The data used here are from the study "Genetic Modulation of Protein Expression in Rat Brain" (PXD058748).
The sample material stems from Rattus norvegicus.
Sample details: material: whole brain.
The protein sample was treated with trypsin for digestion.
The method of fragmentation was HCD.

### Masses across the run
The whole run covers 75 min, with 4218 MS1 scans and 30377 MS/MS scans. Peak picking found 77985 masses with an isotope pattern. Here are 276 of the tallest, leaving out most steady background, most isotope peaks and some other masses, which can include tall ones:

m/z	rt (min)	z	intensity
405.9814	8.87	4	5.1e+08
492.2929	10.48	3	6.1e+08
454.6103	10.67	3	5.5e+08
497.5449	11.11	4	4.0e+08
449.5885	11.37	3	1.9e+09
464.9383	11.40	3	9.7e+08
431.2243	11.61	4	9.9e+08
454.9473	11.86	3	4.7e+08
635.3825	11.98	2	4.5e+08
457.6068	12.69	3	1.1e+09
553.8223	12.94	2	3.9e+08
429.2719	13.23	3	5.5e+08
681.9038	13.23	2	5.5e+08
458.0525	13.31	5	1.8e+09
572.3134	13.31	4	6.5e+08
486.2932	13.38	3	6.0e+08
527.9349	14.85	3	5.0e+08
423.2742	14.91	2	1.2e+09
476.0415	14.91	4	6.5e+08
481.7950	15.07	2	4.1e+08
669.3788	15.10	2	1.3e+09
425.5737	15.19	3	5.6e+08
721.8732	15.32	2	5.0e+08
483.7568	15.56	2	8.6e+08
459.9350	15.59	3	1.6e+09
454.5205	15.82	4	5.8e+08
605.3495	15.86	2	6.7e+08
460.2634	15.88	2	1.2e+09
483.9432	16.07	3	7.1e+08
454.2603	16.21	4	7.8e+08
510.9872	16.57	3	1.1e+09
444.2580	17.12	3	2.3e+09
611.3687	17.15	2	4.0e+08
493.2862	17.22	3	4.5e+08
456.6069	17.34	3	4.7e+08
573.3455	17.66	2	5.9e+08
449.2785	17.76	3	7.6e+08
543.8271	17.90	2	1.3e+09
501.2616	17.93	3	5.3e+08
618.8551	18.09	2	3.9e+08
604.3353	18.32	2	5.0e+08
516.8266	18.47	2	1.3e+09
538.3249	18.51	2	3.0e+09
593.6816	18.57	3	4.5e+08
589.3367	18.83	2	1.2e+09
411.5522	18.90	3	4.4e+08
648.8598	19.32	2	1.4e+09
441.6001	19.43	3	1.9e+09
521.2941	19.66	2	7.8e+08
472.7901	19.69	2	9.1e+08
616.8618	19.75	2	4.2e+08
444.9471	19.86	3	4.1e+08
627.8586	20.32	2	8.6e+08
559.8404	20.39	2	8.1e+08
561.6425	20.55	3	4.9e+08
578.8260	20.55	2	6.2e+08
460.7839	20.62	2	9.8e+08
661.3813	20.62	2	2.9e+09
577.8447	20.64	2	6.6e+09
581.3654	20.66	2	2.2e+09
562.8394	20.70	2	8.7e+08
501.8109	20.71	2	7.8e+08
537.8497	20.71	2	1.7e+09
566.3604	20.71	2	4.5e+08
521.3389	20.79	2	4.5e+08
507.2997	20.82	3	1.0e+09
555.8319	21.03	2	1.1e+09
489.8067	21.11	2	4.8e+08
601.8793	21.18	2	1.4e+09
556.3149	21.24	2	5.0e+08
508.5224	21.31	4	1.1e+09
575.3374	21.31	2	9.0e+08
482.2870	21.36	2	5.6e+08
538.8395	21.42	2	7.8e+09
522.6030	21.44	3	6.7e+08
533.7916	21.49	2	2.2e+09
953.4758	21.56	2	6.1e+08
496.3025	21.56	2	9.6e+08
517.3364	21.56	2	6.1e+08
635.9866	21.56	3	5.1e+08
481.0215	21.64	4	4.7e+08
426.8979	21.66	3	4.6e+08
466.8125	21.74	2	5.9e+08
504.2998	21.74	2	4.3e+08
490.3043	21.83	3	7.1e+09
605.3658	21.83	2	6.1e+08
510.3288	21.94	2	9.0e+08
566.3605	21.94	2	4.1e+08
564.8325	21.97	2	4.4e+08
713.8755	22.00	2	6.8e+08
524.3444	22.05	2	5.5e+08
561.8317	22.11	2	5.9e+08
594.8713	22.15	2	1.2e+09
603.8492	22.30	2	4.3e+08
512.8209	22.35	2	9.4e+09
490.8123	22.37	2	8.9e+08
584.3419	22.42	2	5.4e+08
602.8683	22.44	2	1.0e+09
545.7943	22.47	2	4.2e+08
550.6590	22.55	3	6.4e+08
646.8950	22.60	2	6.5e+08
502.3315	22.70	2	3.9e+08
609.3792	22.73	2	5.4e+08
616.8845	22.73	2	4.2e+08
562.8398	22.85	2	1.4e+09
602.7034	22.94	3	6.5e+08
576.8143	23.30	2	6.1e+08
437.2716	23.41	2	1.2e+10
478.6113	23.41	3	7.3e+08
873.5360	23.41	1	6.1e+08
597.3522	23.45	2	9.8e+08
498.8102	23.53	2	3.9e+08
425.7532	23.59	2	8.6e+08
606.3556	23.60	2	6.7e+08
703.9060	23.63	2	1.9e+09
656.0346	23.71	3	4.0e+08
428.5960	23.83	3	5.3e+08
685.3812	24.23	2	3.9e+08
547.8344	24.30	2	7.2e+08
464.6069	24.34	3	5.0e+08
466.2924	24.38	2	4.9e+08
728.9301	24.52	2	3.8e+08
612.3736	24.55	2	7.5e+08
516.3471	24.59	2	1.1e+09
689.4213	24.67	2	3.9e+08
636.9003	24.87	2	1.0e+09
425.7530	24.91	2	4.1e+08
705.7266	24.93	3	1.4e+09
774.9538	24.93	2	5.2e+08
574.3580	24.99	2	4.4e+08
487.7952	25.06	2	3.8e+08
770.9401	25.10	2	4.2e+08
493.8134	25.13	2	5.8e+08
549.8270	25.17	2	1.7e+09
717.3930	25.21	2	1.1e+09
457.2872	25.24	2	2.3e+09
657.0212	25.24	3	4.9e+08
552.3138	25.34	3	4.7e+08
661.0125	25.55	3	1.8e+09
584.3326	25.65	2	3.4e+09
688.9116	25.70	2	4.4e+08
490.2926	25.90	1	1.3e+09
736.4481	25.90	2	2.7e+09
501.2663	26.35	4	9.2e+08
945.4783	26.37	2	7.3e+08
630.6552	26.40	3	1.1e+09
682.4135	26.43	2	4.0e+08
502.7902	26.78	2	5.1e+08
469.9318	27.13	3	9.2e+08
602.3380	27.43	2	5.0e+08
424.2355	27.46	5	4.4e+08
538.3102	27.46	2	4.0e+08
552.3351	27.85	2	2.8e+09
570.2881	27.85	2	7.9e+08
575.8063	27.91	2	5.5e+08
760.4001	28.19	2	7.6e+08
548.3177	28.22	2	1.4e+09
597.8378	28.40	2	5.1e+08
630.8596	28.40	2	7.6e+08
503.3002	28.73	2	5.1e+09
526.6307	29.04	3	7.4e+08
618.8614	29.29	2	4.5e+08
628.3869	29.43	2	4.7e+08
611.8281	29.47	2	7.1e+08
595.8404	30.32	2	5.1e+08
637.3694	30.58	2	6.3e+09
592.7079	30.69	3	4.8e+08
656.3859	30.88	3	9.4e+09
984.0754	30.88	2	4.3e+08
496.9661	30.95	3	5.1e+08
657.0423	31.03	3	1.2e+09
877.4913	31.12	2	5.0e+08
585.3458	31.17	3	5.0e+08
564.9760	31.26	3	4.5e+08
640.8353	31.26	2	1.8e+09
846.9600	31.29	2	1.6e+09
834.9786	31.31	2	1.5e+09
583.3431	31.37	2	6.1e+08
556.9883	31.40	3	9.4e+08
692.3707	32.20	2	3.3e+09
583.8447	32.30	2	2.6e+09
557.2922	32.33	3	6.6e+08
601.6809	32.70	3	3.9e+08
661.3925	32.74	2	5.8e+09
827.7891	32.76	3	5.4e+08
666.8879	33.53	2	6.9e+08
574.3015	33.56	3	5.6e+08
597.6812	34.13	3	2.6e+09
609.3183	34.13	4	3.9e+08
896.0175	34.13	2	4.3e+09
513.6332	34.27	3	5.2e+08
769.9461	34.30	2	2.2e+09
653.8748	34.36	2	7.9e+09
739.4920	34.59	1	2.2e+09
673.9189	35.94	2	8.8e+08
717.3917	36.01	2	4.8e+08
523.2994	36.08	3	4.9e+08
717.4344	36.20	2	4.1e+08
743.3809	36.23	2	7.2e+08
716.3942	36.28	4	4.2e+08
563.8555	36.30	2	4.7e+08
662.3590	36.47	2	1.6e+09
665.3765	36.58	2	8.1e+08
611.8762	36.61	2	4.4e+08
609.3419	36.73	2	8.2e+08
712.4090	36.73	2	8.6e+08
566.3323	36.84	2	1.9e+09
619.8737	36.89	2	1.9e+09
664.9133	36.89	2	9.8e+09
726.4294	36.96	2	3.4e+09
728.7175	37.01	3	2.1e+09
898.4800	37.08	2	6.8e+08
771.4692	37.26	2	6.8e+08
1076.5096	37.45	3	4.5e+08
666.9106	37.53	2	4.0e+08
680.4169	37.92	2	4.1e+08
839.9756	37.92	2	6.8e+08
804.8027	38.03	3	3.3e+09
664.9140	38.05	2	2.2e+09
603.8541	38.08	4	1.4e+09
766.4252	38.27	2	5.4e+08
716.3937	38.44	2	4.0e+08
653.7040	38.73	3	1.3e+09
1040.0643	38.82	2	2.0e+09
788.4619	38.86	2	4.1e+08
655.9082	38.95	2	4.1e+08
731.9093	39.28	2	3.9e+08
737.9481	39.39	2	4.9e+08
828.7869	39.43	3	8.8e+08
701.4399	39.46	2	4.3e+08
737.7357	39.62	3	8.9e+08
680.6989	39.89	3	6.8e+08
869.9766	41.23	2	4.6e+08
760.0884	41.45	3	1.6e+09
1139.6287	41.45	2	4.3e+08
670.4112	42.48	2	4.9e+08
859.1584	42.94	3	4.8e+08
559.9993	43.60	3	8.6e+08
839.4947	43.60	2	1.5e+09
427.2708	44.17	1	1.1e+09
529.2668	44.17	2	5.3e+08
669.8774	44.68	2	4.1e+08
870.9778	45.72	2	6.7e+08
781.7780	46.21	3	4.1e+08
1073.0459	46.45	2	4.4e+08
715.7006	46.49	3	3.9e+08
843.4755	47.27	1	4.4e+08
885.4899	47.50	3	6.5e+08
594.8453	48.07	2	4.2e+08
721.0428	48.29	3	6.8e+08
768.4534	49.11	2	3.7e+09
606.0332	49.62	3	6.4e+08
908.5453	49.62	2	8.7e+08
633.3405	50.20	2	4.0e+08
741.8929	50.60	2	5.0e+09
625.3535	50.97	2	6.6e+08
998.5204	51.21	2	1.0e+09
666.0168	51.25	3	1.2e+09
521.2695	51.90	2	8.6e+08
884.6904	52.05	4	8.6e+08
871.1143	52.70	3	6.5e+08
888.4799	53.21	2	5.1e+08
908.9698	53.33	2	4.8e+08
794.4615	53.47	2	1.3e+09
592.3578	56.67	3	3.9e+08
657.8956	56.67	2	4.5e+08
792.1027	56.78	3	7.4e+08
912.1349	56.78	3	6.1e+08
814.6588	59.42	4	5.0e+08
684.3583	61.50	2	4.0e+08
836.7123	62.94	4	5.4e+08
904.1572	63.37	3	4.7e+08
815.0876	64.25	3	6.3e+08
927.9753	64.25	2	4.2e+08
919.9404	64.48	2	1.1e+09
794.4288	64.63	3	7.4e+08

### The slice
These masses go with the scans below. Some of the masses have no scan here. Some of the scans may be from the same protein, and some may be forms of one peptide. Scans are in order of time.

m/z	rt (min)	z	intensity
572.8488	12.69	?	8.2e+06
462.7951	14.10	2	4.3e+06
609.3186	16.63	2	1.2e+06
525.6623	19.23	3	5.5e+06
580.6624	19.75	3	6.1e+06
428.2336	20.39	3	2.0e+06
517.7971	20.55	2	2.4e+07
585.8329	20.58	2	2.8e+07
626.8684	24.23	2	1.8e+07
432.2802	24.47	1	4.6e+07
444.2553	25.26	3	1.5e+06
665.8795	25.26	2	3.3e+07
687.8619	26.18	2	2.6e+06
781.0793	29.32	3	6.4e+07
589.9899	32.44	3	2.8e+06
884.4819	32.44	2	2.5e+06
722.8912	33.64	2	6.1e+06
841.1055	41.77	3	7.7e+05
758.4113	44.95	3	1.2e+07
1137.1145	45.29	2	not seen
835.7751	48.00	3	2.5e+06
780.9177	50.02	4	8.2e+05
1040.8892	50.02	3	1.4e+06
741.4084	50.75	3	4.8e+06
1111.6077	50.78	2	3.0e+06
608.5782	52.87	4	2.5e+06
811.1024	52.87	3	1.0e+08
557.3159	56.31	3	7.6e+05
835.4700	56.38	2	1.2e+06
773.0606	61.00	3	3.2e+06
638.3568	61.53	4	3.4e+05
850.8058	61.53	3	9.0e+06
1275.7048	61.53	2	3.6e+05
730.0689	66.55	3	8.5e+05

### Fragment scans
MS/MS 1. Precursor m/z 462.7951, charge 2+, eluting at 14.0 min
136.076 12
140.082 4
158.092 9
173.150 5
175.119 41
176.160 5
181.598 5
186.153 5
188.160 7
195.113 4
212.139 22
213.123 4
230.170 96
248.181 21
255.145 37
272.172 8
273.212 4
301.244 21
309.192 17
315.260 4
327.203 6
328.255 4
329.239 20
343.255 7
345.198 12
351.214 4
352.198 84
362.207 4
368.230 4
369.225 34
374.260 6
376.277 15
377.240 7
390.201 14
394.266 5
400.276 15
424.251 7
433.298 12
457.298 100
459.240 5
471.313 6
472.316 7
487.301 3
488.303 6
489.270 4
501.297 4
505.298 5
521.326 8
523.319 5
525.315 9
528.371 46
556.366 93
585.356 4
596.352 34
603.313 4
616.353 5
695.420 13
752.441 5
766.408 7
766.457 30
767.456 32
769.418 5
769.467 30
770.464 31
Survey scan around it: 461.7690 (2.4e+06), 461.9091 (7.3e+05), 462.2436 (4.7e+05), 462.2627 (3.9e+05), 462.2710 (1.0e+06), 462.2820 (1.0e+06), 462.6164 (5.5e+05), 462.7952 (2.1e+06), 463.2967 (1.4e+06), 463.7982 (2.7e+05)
Likeliest peptide: (tmt)-VAGVPPR (almost certain)
Source protein: Endothelin receptor type B (Ednrb, P21451)
Peak labels:
y1-NH3 158.092
y1 175.119
internal-PP 195.113
intact tag 230.170
y2-NH3 255.145
y2 272.172
a1 301.244
b1 329.239
y3-H2O 351.214
y3-NH3 352.198
y3 369.225
b2 400.276
b3 457.298
y5 525.315
a4 528.371
b4 556.366
y6 596.352

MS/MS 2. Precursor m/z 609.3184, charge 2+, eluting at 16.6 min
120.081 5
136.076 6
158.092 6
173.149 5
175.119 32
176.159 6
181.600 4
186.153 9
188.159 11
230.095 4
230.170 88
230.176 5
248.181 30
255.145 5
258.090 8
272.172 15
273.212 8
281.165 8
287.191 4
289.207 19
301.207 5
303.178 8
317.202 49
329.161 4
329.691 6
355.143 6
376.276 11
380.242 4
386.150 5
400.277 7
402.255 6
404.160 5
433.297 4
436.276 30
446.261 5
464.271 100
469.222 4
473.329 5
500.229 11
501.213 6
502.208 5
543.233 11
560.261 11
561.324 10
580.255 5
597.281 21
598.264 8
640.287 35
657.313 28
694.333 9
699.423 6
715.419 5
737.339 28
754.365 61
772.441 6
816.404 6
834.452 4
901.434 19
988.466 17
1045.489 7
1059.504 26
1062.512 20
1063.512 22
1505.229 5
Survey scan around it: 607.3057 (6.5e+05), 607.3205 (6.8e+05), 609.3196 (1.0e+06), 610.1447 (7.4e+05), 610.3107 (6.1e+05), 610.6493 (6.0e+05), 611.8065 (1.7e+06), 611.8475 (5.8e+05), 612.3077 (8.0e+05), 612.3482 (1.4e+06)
Likeliest peptide: (tmt)-SFPPPC(cam)QR (almost certain)
Source protein: Endothelin receptor type B (Ednrb, P21451)
Peak labels:
imm. F 120.081
y1-NH3 158.092
y1 175.119
internal-PC(cam)-CO 230.095
intact tag 230.170
internal-PC(cam) 258.090
a1 289.207
y2 303.178
b1 317.202
y5 2+ 329.161
internal-PPC(cam) 355.143
internal-PC(cam)Q 386.150
a2 436.276
b2-H2O 446.261
b2 464.271
y4-NH3 543.233
y4 560.261
b3 561.324
internal-PPPC(cam)Q 580.255
y5-NH3 640.287
y5 657.313
y6-NH3 737.339
y6 754.365
y7 901.434

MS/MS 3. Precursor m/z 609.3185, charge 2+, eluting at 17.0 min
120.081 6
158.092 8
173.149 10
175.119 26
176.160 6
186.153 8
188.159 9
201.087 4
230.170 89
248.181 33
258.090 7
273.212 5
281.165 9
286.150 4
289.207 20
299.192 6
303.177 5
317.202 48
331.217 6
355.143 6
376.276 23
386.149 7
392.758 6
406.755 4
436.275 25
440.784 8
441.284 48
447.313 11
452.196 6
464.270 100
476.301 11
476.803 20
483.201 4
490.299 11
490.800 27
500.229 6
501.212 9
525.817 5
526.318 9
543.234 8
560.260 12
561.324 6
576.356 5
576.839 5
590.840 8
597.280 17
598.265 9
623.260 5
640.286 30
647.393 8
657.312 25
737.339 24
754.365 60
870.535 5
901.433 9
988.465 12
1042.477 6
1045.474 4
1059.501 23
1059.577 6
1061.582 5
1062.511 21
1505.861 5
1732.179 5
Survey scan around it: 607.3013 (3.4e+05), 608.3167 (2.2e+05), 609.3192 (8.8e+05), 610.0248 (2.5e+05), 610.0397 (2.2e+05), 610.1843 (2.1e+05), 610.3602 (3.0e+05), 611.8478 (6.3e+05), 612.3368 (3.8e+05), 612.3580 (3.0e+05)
Same precursor as scan 2 and at about the same time. The peaks in common include scan 2's b2, b3, y1, y2, y4, y5, y6 and y7.
Likeliest peptide: (tmt)-SFPPPC(cam)QR (almost certain)
Source protein: Endothelin receptor type B (Ednrb, P21451)
Peak labels:
imm. F 120.081
y1-NH3 158.092
y1 175.119
intact tag 230.170
internal-PC(cam) 258.090
y2-NH3 286.150
a1 289.207
y2 303.177
b1 317.202
internal-PPC(cam) 355.143
internal-PC(cam)Q 386.149
a2 436.275
internal-PPPC(cam) 452.196
b2 464.270
internal-PPC(cam)Q 483.201
y4-NH3 543.234
y4 560.260
b3 561.324
y5-NH3 640.286
y5 657.312
y6-NH3 737.339
y6 754.365
y7 901.433

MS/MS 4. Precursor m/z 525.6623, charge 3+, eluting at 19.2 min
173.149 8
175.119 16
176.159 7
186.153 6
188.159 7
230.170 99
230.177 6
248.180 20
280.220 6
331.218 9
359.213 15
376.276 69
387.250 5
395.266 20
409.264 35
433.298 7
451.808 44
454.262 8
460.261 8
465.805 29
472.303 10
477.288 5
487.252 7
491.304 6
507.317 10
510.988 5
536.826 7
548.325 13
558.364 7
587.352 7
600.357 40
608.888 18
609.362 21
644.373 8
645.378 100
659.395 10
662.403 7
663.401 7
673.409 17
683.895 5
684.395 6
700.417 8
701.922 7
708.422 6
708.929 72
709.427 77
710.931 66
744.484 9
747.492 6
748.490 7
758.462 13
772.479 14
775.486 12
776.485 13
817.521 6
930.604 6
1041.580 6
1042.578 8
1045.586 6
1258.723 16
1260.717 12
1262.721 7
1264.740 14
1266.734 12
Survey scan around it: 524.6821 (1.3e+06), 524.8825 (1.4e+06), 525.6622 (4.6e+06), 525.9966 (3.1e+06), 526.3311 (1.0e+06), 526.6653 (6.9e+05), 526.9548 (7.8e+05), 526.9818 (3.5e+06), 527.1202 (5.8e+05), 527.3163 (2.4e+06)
Likeliest peptide: (tmt)-ETK(tmt)LPGDK(tmt) (almost certain)
Source protein: Calnexin (Canx, P35565)
Peak labels:
intact tag 230.170
a1 331.218
b1 359.213
y1 376.276
b3 2+ 409.264
b2 460.261
b4 2+ 465.805
y2 491.304
y3 548.325
y6 2+ 558.364
b7 2+ 600.357
y7 2+ 608.888
y4 645.378
y5 758.462
b3 817.521
b4 930.604

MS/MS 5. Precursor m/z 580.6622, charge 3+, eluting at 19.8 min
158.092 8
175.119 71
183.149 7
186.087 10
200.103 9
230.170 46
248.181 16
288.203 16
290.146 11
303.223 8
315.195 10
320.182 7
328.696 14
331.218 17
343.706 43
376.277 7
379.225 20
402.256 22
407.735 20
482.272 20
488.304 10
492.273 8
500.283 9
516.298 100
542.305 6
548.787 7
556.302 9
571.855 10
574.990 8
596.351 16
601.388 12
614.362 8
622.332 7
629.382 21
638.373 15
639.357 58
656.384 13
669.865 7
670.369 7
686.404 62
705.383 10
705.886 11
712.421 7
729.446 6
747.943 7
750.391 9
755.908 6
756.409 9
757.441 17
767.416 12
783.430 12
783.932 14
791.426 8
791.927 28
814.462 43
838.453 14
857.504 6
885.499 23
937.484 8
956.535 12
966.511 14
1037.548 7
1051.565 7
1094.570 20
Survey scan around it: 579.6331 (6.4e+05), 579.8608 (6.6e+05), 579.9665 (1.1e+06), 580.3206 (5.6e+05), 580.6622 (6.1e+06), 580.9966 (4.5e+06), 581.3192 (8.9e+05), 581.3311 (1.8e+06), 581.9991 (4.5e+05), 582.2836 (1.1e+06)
Likeliest peptide: (tmt)-TANLGAGAAQPLRDR (almost certain)
Source protein: Apolipoprotein E (Apoe, P02650)
Peak labels:
y1-NH3 158.092
y1 175.119
internal-AN 186.087
internal-AQ 200.103
intact tag 230.170
y2 290.146
a1 303.223
y5-NH3 2+ 320.182
y5 2+ 328.696
b1 331.218
b2 402.256
internal-PLRD 482.272
a3 488.304
y9 2+ 492.273
b3 516.298
y4-NH3 542.305
y11 2+ 556.302
parent-NH3 3+ 574.990
a4 601.388
b4 629.382
y5-H2O 638.373
y5-NH3 639.357
y5 656.384
y13 2+ 669.865
y13 2+ isotope 670.369
b5 686.404
y14 2+ 705.383
y14 2+ isotope 705.886
a6 729.446
b6 757.441
y6-NH3 767.416
b14 2+ 783.430
b14 2+ isotope 783.932
b7 814.462
y7-NH3 838.453
a8 857.504
b8 885.499
b9 956.535
y9-NH3 966.511
y10-NH3 1037.548
y11-NH3 1094.570

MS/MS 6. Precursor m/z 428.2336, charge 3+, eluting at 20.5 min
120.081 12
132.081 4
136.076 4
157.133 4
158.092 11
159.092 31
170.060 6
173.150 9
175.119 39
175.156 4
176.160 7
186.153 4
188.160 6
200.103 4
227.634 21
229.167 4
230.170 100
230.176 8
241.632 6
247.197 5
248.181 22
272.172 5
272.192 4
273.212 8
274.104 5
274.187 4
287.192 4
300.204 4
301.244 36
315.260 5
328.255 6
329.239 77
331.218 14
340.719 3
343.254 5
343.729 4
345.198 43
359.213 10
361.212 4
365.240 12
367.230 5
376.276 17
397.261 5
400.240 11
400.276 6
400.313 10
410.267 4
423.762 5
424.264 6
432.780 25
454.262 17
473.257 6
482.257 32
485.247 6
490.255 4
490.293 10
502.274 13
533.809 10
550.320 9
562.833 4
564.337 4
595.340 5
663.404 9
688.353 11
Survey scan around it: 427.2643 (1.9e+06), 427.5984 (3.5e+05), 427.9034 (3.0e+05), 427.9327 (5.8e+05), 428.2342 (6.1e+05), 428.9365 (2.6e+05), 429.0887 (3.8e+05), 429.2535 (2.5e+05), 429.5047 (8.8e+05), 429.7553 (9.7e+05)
Likeliest peptide: (tmt)-DHLWNNVR (more likely than not)
Source protein: Dual serine/threonine and tyrosine protein kinase (Dstyk, Q6XUX2), if the peptide is right
Peak labels:
y1-NH3 158.092
imm. W 159.092
y1 175.119
intact tag 230.170
b2 2+ 241.632
y2 274.187
b1 345.198
a2 454.262
b2 482.257
y4-NH3 485.247
y4 502.274
b3 595.340
y5 688.353

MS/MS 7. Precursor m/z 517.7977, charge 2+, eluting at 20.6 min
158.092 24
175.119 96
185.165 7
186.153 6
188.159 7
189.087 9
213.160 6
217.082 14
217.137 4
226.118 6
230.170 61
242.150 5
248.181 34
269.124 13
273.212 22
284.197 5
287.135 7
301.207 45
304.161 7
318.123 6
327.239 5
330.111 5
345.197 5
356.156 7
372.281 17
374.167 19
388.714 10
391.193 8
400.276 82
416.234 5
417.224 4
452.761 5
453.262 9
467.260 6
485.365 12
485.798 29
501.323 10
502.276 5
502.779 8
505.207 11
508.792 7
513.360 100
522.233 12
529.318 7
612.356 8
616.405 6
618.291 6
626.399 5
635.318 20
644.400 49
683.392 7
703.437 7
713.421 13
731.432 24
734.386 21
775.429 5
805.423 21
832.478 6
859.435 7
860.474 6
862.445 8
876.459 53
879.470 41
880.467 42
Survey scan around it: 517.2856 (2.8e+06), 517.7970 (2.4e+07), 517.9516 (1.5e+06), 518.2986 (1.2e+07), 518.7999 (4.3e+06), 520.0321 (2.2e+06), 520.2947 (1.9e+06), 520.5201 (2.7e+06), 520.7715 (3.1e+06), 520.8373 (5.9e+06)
Likeliest peptide: (tmt)-AVLMSER (almost certain)
Source protein: Clustered mitochondria protein homolog (Cluh, A0A0U1RRV5)
Peak labels:
y1-NH3 158.092
y1 175.119
internal-VL-CO 185.165
internal-SE-CO 189.087
internal-VL 213.160
internal-SE 217.082
intact tag 230.170
a1 273.212
y2-NH3 287.135
b1 301.207
y2 304.161
a2 372.281
y3-NH3 374.167
y3 391.193
b2 400.276
a3 485.365
y4-NH3 505.207
parent-H2O 2+ 508.792
b3 513.360
y4 522.233
a4 616.405
y5-NH3 618.291
y5 635.318
b4 644.400
a5 703.437
b5-H2O 713.421
b5 731.432
y6 734.386
a6 832.478
b6 860.474

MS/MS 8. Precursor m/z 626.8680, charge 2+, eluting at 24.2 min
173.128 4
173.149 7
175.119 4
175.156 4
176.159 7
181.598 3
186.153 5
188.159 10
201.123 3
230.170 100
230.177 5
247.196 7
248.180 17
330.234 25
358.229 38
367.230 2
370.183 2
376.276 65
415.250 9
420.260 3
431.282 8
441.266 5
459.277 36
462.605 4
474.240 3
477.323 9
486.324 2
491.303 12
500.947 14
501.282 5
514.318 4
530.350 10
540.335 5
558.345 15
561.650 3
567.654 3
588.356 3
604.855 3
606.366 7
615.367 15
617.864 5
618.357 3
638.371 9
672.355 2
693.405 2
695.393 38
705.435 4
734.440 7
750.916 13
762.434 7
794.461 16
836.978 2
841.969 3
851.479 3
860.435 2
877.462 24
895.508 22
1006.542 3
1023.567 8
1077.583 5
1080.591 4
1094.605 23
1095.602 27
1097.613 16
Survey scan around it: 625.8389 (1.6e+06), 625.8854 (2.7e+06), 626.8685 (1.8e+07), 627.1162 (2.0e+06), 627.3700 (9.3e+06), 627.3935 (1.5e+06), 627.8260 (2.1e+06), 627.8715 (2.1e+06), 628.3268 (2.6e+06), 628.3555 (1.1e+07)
Likeliest peptide: (tmt)-QTVGFDK(tmt) (almost certain)
Source protein: Centrosomal protein of 76 kDa (Cep76, A6IXV7)
Peak labels:
internal-TV-CO 173.128
internal-TV 201.123
intact tag 230.170
a1 330.234
b1 358.229
y1 376.276
a2 431.282
b2-H2O 441.266
b2 459.277
y2 491.303
a3 530.350
b3-H2O 540.335
b3 558.345
b4 615.367
parent-H2O 2+ 617.864
parent-NH3 2+ 618.357
y3 638.371
y4 695.393
a5 734.440
b5 762.434
y5 794.461
b6-NH3 860.435
b6 877.462
y6 895.508

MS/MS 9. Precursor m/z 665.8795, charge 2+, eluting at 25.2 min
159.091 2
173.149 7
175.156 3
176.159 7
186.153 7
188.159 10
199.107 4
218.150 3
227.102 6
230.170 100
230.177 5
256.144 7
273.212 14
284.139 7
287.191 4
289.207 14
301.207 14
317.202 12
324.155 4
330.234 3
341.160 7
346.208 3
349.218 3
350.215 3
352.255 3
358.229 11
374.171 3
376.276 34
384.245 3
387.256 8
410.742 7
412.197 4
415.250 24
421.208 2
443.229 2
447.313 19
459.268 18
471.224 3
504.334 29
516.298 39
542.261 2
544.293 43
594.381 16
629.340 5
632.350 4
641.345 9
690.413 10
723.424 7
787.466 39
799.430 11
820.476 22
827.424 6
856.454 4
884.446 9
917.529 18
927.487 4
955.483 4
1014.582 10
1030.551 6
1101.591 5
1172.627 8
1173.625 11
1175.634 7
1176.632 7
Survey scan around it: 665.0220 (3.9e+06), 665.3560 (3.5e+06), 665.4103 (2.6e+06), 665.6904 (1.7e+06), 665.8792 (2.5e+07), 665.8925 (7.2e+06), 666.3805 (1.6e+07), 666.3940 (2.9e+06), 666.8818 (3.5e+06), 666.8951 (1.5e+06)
Likeliest peptide: (tmt)-AGGEPWGAK(tmt) (almost certain)
Source protein: Cell cycle and apoptosis regulator 2 (Ccar2, F1LM55)
Peak labels:
imm. W 159.091
intact tag 230.170
a1 273.212
b1 301.207
a2 330.234
internal-PWG 341.160
b2 358.229
y1 376.276
a3 387.256
internal-PWGA 412.197
b3 415.250
y2 447.313
y3 504.334
a4 516.298
b4 544.293
b5 641.345
y4 690.413
y5 787.466
a6 799.430
b6 827.424
a7 856.454
b7 884.446
a8 927.487
b8 955.483
y8 1030.551
Further peaks fit a co-eluting peptide: (tmt)-SPPPEFAK(tmt) [z=2] - y3 594.381, y4 723.424, y5 820.476, y6 917.529, y7 1014.582

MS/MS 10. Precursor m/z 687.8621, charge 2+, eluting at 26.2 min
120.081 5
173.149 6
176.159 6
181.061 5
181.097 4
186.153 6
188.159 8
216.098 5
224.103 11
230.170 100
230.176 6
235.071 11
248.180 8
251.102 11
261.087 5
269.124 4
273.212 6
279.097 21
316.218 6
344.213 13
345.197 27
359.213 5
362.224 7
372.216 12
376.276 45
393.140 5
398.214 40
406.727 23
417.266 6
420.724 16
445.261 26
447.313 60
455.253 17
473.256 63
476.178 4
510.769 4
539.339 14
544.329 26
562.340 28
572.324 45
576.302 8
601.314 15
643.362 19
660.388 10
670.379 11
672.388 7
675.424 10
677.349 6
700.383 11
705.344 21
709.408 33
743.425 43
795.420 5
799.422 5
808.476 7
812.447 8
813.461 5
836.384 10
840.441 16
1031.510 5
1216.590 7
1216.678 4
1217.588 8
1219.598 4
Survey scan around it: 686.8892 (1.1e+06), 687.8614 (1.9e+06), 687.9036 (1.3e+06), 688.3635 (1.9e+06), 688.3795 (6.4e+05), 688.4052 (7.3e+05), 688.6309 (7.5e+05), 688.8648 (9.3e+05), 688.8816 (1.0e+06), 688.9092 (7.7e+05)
Likeliest peptide: (tmt)-NTMEMYK(tmt) (almost certain)
Source protein: Catenin alpha 3 (Ctnna3, A0A0G2JX81)
Peak labels:
intact tag 230.170
a1 316.218
b1 344.213
y1 376.276
a2 417.266
b2 445.261
y2 539.339
b3 576.302
y3 670.379
a4 677.349
b4 705.344
y4 799.422
b5 836.384
y6 1031.510

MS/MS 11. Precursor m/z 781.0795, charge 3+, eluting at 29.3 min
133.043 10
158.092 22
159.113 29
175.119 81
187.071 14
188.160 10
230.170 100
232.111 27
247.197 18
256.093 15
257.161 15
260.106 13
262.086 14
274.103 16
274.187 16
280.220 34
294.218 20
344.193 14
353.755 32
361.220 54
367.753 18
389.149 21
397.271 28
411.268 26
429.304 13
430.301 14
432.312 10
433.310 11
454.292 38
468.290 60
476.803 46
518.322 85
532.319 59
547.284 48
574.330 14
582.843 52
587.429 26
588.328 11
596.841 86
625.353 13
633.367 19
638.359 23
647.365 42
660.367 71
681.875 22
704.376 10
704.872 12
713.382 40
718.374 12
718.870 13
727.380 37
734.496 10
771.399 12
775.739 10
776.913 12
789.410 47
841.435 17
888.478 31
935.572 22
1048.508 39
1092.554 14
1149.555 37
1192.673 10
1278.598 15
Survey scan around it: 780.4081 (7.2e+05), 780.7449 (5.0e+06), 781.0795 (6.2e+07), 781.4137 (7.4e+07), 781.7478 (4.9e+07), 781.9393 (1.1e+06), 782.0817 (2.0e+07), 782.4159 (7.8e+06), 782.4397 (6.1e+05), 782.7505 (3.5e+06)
Likeliest peptide: (tmt)-K(tmt)FSNQETC(cam)VEIGESVR (almost certain)
Source protein: Ribose-phosphate pyrophosphokinase 1 (Prps1, P60892)
Peak labels:
imm. C(cam) 133.043
y1-NH3 158.092
y1 175.119
internal-GE 187.071
intact tag 230.170
internal-C(cam)V-CO 232.111
internal-GES-H2O 256.093
y2-NH3 257.161
internal-C(cam)V 260.106
internal-TC(cam) 262.086
internal-GES 274.103
y2 274.187
b1 2+ 294.218
y3-NH3 344.193
y3 361.220
b2 2+ 367.753
internal-C(cam)VE 389.149
b3 2+ 411.268
b4 2+ 468.290
b5 2+ 532.319
y5 547.284
b1 587.429
b6-NH3 2+ 588.328
b6 2+ 596.841
b7-H2O 2+ 638.359
b7 2+ 647.365
y6 660.367
b8-H2O 2+ 718.374
b8-NH3 2+ 718.870
b8 2+ 727.380
b2 734.496
y7-H2O 771.399
b9 2+ 776.913
y7 789.410
b10 2+ 841.435
y8 888.478
b4 935.572
y9 1048.508
y10 1149.555
b6 1192.673
y11 1278.598

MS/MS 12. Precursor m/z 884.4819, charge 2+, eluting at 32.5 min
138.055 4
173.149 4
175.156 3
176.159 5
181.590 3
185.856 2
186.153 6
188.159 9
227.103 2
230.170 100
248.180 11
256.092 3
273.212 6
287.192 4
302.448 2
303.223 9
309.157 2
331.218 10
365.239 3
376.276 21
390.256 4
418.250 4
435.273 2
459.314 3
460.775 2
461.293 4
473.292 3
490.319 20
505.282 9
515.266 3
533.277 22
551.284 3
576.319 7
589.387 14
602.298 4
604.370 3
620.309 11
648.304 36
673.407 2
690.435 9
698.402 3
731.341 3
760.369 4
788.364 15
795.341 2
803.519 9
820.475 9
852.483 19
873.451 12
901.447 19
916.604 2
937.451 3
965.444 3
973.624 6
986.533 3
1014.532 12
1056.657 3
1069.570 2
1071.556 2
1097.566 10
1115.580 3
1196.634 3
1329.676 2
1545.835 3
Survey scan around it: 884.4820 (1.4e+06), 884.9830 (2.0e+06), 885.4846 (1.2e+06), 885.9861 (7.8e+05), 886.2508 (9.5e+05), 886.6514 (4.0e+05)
Likeliest peptide: (tmt)-TSDDM(ox)GLLTVNK(tmt) (almost certain)
Source protein: Bifunctional epoxide hydrolase 2 (Ephx2, P80299)
Peak labels:
intact tag 230.170
a1 303.223
b1 331.218
y1 376.276
a2 390.256
b2 418.250
y2-NH3 473.292
y2 490.319
a3 505.282
b3-H2O 515.266
b3 533.277
y3 589.387
a4 620.309
b4 648.304
y4-NH3 673.407
y4 690.435
b5-CH4SO 731.341
b6-CH4SO 788.364
b5 795.341
y5 803.519
parent-CH4SO 2+ 852.483
b7-CH4SO 901.447
y6 916.604
a7 937.451
b7 965.444
y7 973.624
b8-CH4SO 1014.532
y8-CH4SO 1056.657
b9-CH4SO 1115.580

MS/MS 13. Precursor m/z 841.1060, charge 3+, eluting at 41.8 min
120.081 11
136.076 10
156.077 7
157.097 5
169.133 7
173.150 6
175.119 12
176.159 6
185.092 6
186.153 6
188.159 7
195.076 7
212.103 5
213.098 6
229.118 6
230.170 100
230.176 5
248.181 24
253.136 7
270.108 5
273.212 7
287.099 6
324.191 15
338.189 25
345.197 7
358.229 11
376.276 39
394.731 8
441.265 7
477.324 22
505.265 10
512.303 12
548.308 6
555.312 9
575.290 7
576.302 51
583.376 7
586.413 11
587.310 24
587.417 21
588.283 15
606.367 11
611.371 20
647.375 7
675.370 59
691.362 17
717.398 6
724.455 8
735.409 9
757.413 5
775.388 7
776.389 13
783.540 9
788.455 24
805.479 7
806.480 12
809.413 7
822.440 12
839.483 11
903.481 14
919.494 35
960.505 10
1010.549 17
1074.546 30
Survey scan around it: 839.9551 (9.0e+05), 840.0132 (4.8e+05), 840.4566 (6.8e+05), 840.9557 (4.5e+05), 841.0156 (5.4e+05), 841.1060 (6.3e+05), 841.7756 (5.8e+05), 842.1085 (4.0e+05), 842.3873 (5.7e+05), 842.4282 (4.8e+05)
Likeliest peptide: (tmt)-GAM(ox)AVIDGNVMAINPSEETK(tmt) (almost certain)
Source protein: Clustered mitochondria protein homolog (Cluh, A0A0U1RRV5)
Peak labels:
intact tag 230.170
internal-DGN 287.099
b2 358.229
y1 376.276
b3-CH4SO 441.265
y2 477.324
b3 505.265
b4-CH4SO 512.303
a4 548.308
b4 576.302
y3 606.367
b5-CH4SO 611.371
a5 647.375
b5 675.370
y4-H2O 717.398
b6-CH4SO 724.455
y4 735.409
b6 788.455
y5 822.440
b7-CH4SO 839.483
b7 903.481
y6 919.494
b8 960.505
b9-CH4SO 1010.549
b9 1074.546

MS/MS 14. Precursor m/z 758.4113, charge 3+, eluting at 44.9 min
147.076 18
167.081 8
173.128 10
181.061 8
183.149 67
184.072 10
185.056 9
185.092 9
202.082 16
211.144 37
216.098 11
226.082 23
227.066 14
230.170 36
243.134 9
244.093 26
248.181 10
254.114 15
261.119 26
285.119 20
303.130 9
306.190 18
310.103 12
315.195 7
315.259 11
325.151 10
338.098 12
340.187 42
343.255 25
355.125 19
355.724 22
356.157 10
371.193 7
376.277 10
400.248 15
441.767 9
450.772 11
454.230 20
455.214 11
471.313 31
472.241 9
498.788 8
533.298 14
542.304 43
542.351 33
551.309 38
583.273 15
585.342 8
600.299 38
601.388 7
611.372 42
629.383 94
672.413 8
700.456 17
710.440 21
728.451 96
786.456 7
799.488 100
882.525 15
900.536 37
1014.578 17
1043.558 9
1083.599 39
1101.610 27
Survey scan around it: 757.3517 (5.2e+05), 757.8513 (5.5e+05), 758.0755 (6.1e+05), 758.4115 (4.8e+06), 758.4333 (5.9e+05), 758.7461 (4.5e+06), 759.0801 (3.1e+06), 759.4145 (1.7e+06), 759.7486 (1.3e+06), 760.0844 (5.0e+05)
Likeliest peptide: (tmt)-IQASVATNSIASTTVPLENQ (almost certain)
Source protein: Apolipoprotein E (Apoe, P02650)
Peak labels:
y1 147.076
internal-PL-CO 183.149
internal-NS-H2O 184.072
internal-NS 202.082
internal-PL 211.144
internal-TN 216.098
intact tag 230.170
internal-LE 243.134
y2-NH3 244.093
y2 261.119
internal-TNS-H2O 285.119
internal-TNS 303.130
a1 315.259
internal-PLE 340.187
b1 343.255
internal-PLEN 454.230
b2 471.313
b3 542.351
y5-NH3 583.273
y5 600.299
a4 601.388
b4-H2O 611.372
b4 629.383
a5 700.456
b5-H2O 710.440
b5 728.451
b6 799.488
b7-H2O 882.525
b7 900.536
b8 1014.578
b9-H2O 1083.599
b9 1101.610

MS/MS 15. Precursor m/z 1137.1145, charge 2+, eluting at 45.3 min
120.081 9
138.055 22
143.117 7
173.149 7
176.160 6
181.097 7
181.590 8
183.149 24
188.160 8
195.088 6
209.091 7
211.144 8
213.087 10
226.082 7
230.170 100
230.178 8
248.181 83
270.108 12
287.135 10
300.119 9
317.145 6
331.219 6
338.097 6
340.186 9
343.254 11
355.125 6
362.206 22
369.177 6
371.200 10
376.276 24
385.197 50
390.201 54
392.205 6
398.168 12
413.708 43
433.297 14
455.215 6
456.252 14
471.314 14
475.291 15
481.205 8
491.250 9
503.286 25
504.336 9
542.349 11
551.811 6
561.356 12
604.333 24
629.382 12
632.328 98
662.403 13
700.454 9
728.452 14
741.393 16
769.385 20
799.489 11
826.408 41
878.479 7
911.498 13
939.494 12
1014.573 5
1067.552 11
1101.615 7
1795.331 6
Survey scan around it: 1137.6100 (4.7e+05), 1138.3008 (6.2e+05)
Same neutral mass as scan 14, at another charge and at about the same time. Shared peaks include that scan's b1, b2, b3, b4, b5, b6, b8 and b9.
Likeliest peptide: (tmt)-IQASVATNSIASTTVPLENQ (highly likely)
Source protein: Apolipoprotein E (Apoe, P02650)
Peak labels:
intact tag 230.170
b1 343.254
b2 471.314
b3 542.349
b4 629.382
a5 700.454
b5 728.452
b6 799.489
b8 1014.573
b9 1101.615

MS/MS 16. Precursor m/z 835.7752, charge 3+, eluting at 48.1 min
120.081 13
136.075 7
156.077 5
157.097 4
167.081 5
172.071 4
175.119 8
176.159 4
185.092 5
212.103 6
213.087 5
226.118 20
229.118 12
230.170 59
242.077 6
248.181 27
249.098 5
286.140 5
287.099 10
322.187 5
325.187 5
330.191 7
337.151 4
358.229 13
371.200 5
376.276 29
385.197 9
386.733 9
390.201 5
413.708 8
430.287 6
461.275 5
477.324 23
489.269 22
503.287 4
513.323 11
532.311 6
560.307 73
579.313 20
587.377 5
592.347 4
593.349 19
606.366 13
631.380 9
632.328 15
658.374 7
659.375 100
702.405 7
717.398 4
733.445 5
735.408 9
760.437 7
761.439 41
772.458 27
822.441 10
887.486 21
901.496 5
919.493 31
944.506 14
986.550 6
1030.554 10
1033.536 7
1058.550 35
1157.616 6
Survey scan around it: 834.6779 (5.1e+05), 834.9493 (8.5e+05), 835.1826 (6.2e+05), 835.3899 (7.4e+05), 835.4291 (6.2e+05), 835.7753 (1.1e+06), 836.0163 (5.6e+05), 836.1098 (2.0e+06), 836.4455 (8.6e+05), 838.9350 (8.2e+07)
Against scan 13, this peptide measures about 15.99 Da lighter. Shared peaks include that scan's b2, y1, y2, y3, y4, y5 and y6. Moved by the same mass: that scan's b3 to 489.269, b4 to 560.307, b5 to 659.375, b6 to 772.458, b7 to 887.486.
Likeliest peptide: (tmt)-GAMAVIDGNVMAINPSEETK(tmt) (almost certain)
Source protein: Clustered mitochondria protein homolog (Cluh, A0A0U1RRV5)
Peak labels:
internal-PS-CO 157.097
internal-PS-H2O 167.081
internal-GN 172.071
internal-PS 185.092
internal-NP 212.103
internal-ID 229.118
intact tag 230.170
internal-IDG 286.140
internal-DGN 287.099
internal-INP 325.187
b2 358.229
y1 376.276
a3 461.275
y2 477.324
b3 489.269
a4 532.311
b4 560.307
y3 606.366
a5 631.380
b5 659.375
y4-H2O 717.398
y4 735.408
b6 772.458
y5 822.441
b7 887.486
y6 919.493
b8 944.506
a9 1030.554
y7 1033.536
b9 1058.550
b10 1157.616

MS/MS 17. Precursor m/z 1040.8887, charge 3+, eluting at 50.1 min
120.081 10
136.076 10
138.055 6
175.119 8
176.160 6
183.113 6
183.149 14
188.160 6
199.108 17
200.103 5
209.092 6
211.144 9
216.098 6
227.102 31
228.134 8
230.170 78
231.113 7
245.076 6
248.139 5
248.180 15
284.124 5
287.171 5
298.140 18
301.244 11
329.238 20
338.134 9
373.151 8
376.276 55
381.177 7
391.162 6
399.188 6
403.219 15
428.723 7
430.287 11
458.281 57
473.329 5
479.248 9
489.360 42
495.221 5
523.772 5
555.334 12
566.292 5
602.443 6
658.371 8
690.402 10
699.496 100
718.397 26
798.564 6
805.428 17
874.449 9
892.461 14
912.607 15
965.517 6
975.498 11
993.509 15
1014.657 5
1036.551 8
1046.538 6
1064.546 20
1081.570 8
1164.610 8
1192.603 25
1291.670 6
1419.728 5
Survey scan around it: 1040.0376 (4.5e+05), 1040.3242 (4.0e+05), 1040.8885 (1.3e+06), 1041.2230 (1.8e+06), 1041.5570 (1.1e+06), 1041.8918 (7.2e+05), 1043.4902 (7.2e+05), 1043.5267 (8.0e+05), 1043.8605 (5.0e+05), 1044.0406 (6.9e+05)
Likeliest peptide: (tmt)-VEPYSSTAQVQFDEPEATGGVPILK(tmt) (almost certain)
Source protein: Neural cell adhesion molecule 1 (Ncam1, P13596)
Peak labels:
imm. F 120.081
imm. Y 136.076
internal-PI-CO 183.149
internal-EP-CO 199.108
internal-AQ 200.103
internal-EP-H2O 209.092
internal-PI 211.144
internal-TGG 216.098
internal-EP 227.102
internal-QV 228.134
intact tag 230.170
internal-DE 245.076
internal-PEA 298.140
a1 301.244
b1 329.238
internal-YSS 338.134
y1 376.276
internal-QFD 391.162
internal-PEAT 399.188
a2 430.287
b2 458.281
y2 489.360
b3 555.334
y3 602.443
a4 690.402
y4 699.496
b4 718.397
y5 798.564
b5 805.428
b6-H2O 874.449
b6 892.461
y7 912.607
a7 965.517
b7-H2O 975.498
b7 993.509
a8 1036.551
b8-H2O 1046.538
b8 1064.546
a9 1164.610
b9 1192.603
b10 1291.670
b11 1419.728

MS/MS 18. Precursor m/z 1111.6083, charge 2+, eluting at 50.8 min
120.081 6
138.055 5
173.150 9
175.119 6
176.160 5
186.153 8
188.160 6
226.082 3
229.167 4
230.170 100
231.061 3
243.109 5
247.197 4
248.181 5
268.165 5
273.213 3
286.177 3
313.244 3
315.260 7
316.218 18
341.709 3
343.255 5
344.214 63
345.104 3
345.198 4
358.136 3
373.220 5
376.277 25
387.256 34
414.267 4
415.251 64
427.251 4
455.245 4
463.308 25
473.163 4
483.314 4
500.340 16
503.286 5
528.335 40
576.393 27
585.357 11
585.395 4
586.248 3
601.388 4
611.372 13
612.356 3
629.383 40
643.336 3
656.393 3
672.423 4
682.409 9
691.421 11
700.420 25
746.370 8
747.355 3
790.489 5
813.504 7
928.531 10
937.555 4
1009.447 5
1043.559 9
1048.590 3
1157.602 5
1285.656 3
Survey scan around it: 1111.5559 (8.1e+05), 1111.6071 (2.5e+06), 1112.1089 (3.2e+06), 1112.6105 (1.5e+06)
Likeliest peptide: (tmt)-NALTALDDNQFVDISK(tmt) (almost certain)
Source protein: Catenin alpha 3 (Ctnna3, A0A0G2JX81)
Peak labels:
imm. F 120.081
intact tag 230.170
internal-DD 231.061
internal-NQ 243.109
internal-ALT-H2O 268.165
internal-ALT 286.177
a1 316.218
b1 344.214
internal-DDN 345.104
internal-DNQ 358.136
y1 376.277
a2 387.256
b2 415.251
y2 463.308
internal-DDNQ 473.163
a3 500.340
b3 528.335
y3 576.393
a4 601.388
b4-H2O 611.372
b4-NH3 612.356
b4 629.383
a5 672.423
b5-H2O 682.409
y4 691.421
b5 700.420
y5 790.489
b6 813.504
b7 928.531
y6 937.555
b8 1043.559
y7-NH3 1048.590
b9 1157.602
b10 1285.656

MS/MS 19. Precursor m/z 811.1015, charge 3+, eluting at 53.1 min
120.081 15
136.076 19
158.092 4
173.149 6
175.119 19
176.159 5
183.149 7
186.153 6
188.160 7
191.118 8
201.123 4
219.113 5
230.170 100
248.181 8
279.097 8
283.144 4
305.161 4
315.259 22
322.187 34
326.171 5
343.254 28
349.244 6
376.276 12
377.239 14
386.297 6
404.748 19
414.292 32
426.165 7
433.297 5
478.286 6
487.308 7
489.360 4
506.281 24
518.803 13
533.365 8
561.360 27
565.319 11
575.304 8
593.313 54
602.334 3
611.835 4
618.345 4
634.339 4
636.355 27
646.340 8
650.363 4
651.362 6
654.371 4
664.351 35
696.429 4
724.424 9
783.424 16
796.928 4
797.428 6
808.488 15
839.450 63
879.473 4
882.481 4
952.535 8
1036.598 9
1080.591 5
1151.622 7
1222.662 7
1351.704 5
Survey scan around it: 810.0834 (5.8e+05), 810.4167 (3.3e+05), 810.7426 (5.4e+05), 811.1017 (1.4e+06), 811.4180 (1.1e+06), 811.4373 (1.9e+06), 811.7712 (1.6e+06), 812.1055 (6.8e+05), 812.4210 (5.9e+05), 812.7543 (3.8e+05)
Likeliest peptide: (tmt)-LAFYDLQEADLDK(tmt)EFR (almost certain)
Source protein: 2-oxoglutarate dehydrogenase-like, mitochondrial (Ogdhl, D3ZQD3)
Peak labels:
imm. F 120.081
imm. Y 136.076
y1-NH3 158.092
y1 175.119
internal-AF-CO 191.118
internal-AF 219.113
intact tag 230.170
internal-YD 279.097
y2-NH3 305.161
a1 315.259
y2 322.187
b1 343.254
a2 386.297
y4 2+ 404.748
b2 414.292
internal-FYD 426.165
internal-K(tmt)E 487.308
y6 2+ 518.803
a3 533.365
b3 561.360
internal-DK(tmt)E 602.334
y8 2+ 611.835
a4 696.429
b4 724.424
y11 2+ 796.928
y11 2+ isotope 797.428
y4 808.488
b5 839.450
b6 952.535
y6 1036.598
b7 1080.591
y7 1151.622
y8 1222.662
y9 1351.704

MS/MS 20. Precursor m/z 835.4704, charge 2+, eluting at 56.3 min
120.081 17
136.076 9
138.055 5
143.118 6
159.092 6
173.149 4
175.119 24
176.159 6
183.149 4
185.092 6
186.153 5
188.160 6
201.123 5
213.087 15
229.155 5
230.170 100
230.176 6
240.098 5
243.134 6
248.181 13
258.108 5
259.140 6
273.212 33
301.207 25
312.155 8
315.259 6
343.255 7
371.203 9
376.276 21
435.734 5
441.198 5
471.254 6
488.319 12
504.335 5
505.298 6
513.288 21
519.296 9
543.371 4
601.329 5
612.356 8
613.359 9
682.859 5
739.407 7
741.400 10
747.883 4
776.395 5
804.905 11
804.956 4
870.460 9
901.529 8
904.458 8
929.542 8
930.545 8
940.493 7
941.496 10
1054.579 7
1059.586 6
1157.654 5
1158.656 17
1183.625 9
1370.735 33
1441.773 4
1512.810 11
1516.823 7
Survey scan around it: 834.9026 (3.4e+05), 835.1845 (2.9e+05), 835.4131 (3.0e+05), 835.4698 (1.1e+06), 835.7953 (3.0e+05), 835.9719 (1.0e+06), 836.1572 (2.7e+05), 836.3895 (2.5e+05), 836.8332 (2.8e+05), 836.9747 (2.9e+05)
Likeliest peptide: (tmt)-APDVEQAIEVLTR (almost certain)
Source protein: Homeobox protein cut-like (Cux1, A0A8I6G4D0)
Peak labels:
y1 175.119
intact tag 230.170
y2-NH3 259.140
a1 273.212
b1 301.207
internal-PDV 312.155
internal-PDVE 441.198
y4 488.319
b3 513.288
b4 612.356
b5 741.400
y8 929.542
y8 isotope 930.545
b7 940.493
y10 1157.654

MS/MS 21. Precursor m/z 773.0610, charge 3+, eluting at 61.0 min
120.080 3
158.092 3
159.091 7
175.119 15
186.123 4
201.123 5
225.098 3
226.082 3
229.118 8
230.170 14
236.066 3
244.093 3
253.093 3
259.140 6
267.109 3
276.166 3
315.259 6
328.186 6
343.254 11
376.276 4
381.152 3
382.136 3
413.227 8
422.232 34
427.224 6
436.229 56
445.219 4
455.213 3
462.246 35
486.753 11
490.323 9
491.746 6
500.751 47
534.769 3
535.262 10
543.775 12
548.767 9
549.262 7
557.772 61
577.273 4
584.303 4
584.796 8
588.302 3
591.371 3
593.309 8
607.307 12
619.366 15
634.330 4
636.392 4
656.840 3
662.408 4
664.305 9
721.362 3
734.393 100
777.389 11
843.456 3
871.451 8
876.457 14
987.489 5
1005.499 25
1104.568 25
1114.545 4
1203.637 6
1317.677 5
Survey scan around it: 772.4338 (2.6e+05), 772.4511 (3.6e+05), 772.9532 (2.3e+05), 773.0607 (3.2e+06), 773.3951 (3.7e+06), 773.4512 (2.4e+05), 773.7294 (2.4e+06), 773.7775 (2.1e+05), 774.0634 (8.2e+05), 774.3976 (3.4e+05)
Likeliest peptide: (tmt)-IFEDHENVVEVLSDWTR (almost certain)
Source protein: Amyloid beta A4 precursor protein-binding family B member 1-interacting protein (Apbb1ip, A0ABK0L790)
Peak labels:
imm. F 120.080
y1-NH3 158.092
imm. W 159.091
y1 175.119
internal-LS 201.123
internal-DH-CO 225.098
internal-EN-H2O 226.082
internal-VE 229.118
intact tag 230.170
internal-EN 244.093
internal-DH 253.093
y2-NH3 259.140
internal-HE 267.109
y2 276.166
a1 315.259
internal-VVE 328.186
b1 343.254
internal-HEN 381.152
internal-EDH 382.136
b5-H2O 2+ 427.224
b5 2+ 436.229
y3-NH3 445.219
y3 462.246
b2 490.323
b6-H2O 2+ 491.746
b6 2+ 500.751
b7-H2O 2+ 548.767
b7-NH3 2+ 549.262
b7 2+ 557.772
y4 577.273
a3 591.371
b8 2+ 607.307
b3 619.366
b9 2+ 656.840
y5 664.305
b10 2+ 721.362
b4 734.393
y6 777.389
a5 843.456
b5 871.451
y7 876.457
y8-H2O 987.489
y8 1005.499
y9 1104.568
b7 1114.545
y10 1203.637
y11 1317.677

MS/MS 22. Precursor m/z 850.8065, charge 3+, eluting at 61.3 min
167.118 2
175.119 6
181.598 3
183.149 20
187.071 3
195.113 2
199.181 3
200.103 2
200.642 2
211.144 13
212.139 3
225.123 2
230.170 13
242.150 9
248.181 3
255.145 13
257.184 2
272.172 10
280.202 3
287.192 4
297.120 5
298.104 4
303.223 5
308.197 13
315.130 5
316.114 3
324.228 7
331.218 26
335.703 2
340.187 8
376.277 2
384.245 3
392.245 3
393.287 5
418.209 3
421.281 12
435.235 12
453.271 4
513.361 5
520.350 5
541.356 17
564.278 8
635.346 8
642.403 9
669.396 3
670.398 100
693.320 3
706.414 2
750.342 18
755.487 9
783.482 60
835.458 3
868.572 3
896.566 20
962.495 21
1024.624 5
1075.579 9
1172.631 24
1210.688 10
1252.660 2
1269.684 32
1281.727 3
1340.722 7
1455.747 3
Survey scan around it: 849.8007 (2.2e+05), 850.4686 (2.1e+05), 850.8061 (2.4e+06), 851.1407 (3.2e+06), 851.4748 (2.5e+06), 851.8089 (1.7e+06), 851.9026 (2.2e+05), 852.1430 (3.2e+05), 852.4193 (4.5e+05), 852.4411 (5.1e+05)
Likeliest peptide: (tmt)-TPIEILQADAPPIIVGEEYPR (almost certain)
Source protein: ubiquitinyl hydrolase 1 (Otud6b, A0A1W2Q6D9)
Peak labels:
internal-PP-CO 167.118
y1 175.119
internal-PI-CO 183.149
internal-AD 187.071
internal-PP 195.113
internal-QA 200.103
internal-PI 211.144
intact tag 230.170
internal-LQ 242.150
y2-NH3 255.145
y2 272.172
internal-GEE-H2O 298.104
a1 303.223
internal-PPI 308.197
internal-QAD 315.130
internal-GEE 316.114
internal-PII 324.228
b1 331.218
internal-PIE 340.187
y3-NH3 418.209
internal-PPII 421.281
y3 435.235
internal-PIEI 453.271
a3 513.361
internal-PPIIV 520.350
b3 541.356
y4 564.278
y11 2+ 635.346
a4 642.403
b4 670.398
y5 693.320
y6 750.342
a5 755.487
b5 783.482
a6 868.572
b6 896.566
y8 962.495
b7 1024.624
y9 1075.579
y10 1172.631
b9 1210.688
y11-NH3 1252.660
y11 1269.684
b10 1281.727
y12 1340.722
y13 1455.747

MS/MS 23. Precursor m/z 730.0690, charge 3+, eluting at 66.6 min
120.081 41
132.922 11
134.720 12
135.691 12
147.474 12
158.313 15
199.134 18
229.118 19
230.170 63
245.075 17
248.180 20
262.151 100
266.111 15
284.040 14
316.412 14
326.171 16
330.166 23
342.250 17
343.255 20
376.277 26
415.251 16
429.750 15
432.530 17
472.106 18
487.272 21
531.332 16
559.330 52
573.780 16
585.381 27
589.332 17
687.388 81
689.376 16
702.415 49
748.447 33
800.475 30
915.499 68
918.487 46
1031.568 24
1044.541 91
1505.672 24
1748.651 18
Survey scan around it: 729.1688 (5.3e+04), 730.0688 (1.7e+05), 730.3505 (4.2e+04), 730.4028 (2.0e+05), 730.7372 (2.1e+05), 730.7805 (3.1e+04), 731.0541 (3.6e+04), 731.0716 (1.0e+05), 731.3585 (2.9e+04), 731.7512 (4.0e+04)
Likeliest peptide: (tmt)-SLEQLDELITDLVIDSR (almost certain)
Source protein: Apical junction component 1 homolog (Ajm1, D3ZTF0)
Peak labels:
internal-LD 229.118
intact tag 230.170
internal-DE 245.075
y2 262.151
internal-ITD 330.166
a3 531.332
b3 559.330
y5 589.332
b4 687.388
y6 702.415
b5 800.475
b6 915.499
y8 918.487
y9 1031.568
b7 1044.541

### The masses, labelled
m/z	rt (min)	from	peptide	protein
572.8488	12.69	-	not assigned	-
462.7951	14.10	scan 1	(tmt)-VAGVPPR	Ednrb
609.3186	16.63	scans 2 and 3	(tmt)-SFPPPC(cam)QR	Ednrb
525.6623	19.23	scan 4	(tmt)-ETK(tmt)LPGDK(tmt)	Canx
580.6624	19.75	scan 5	(tmt)-TANLGAGAAQPLRDR	Apoe
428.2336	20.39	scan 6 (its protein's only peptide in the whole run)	(tmt)-DHLWNNVR (uncertain)	Dstyk, if the peptide is right (rests on one peptide)
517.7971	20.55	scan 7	(tmt)-AVLMSER	Cluh
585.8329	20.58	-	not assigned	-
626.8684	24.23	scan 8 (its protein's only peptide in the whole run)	(tmt)-QTVGFDK(tmt)	Cep76 (rests on one peptide)
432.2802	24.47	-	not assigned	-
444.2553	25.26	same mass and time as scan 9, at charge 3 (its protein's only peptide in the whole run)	(tmt)-AGGEPWGAK(tmt)	Ccar2 (rests on one peptide)
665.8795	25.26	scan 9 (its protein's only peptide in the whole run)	(tmt)-AGGEPWGAK(tmt)	Ccar2 (rests on one peptide)
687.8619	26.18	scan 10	(tmt)-NTMEMYK(tmt)	Ctnna3
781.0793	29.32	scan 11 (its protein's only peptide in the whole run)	(tmt)-K(tmt)FSNQETC(cam)VEIGESVR	Prps1 (rests on one peptide)
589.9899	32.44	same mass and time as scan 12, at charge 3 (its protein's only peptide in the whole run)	(tmt)-TSDDM(ox)GLLTVNK(tmt)	Ephx2 (rests on one peptide)
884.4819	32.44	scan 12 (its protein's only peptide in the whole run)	(tmt)-TSDDM(ox)GLLTVNK(tmt)	Ephx2 (rests on one peptide)
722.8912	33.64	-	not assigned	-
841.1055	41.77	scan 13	(tmt)-GAM(ox)AVIDGNVMAINPSEETK(tmt)	Cluh
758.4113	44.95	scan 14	(tmt)-IQASVATNSIASTTVPLENQ	Apoe
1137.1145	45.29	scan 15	(tmt)-IQASVATNSIASTTVPLENQ	Apoe
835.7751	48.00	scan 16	(tmt)-GAMAVIDGNVMAINPSEETK(tmt)	Cluh
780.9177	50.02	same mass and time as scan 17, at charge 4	(tmt)-VEPYSSTAQVQFDEPEATGGVPILK(tmt)	Ncam1
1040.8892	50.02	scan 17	(tmt)-VEPYSSTAQVQFDEPEATGGVPILK(tmt)	Ncam1
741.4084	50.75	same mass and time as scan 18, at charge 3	(tmt)-NALTALDDNQFVDISK(tmt)	Ctnna3
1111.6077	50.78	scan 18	(tmt)-NALTALDDNQFVDISK(tmt)	Ctnna3
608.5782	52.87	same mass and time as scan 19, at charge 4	(tmt)-LAFYDLQEADLDK(tmt)EFR	Ogdhl
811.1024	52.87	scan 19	(tmt)-LAFYDLQEADLDK(tmt)EFR	Ogdhl
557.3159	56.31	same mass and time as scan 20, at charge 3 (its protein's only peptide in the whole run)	(tmt)-APDVEQAIEVLTR	Cux1 (rests on one peptide)
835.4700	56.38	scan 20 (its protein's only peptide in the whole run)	(tmt)-APDVEQAIEVLTR	Cux1 (rests on one peptide)
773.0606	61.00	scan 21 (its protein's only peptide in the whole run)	(tmt)-IFEDHENVVEVLSDWTR	Apbb1ip (rests on one peptide)
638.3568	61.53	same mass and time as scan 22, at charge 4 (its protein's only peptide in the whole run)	(tmt)-TPIEILQADAPPIIVGEEYPR	Otud6b (rests on one peptide)
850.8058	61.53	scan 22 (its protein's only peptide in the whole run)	(tmt)-TPIEILQADAPPIIVGEEYPR	Otud6b (rests on one peptide)
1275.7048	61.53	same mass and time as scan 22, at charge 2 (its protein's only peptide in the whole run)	(tmt)-TPIEILQADAPPIIVGEEYPR	Otud6b (rests on one peptide)
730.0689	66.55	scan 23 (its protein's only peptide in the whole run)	(tmt)-SLEQLDELITDLVIDSR	Ajm1 (rests on one peptide)

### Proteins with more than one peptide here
- Scans 1, 2 and 3: 2 peptides of Endothelin receptor type B (Ednrb, P21451). These scans cover residues 78-92 of its 442 residues.
- Scans 5, 14 and 15: 2 peptides of Apolipoprotein E (Apoe, P02650). These scans cover residues 202-216 and 293-312 of its 312 residues.
- Scans 7, 13 and 16: 2 peptides of Clustered mitochondria protein homolog (Cluh, A0A0U1RRV5). These scans cover residues 434-453 and 1086-1092 of its 1349 residues.
- Scans 10 and 18: 2 peptides of Catenin alpha 3 (Ctnna3, A0A0G2JX81). These scans cover residues 496-502 and 615-630 of its 914 residues.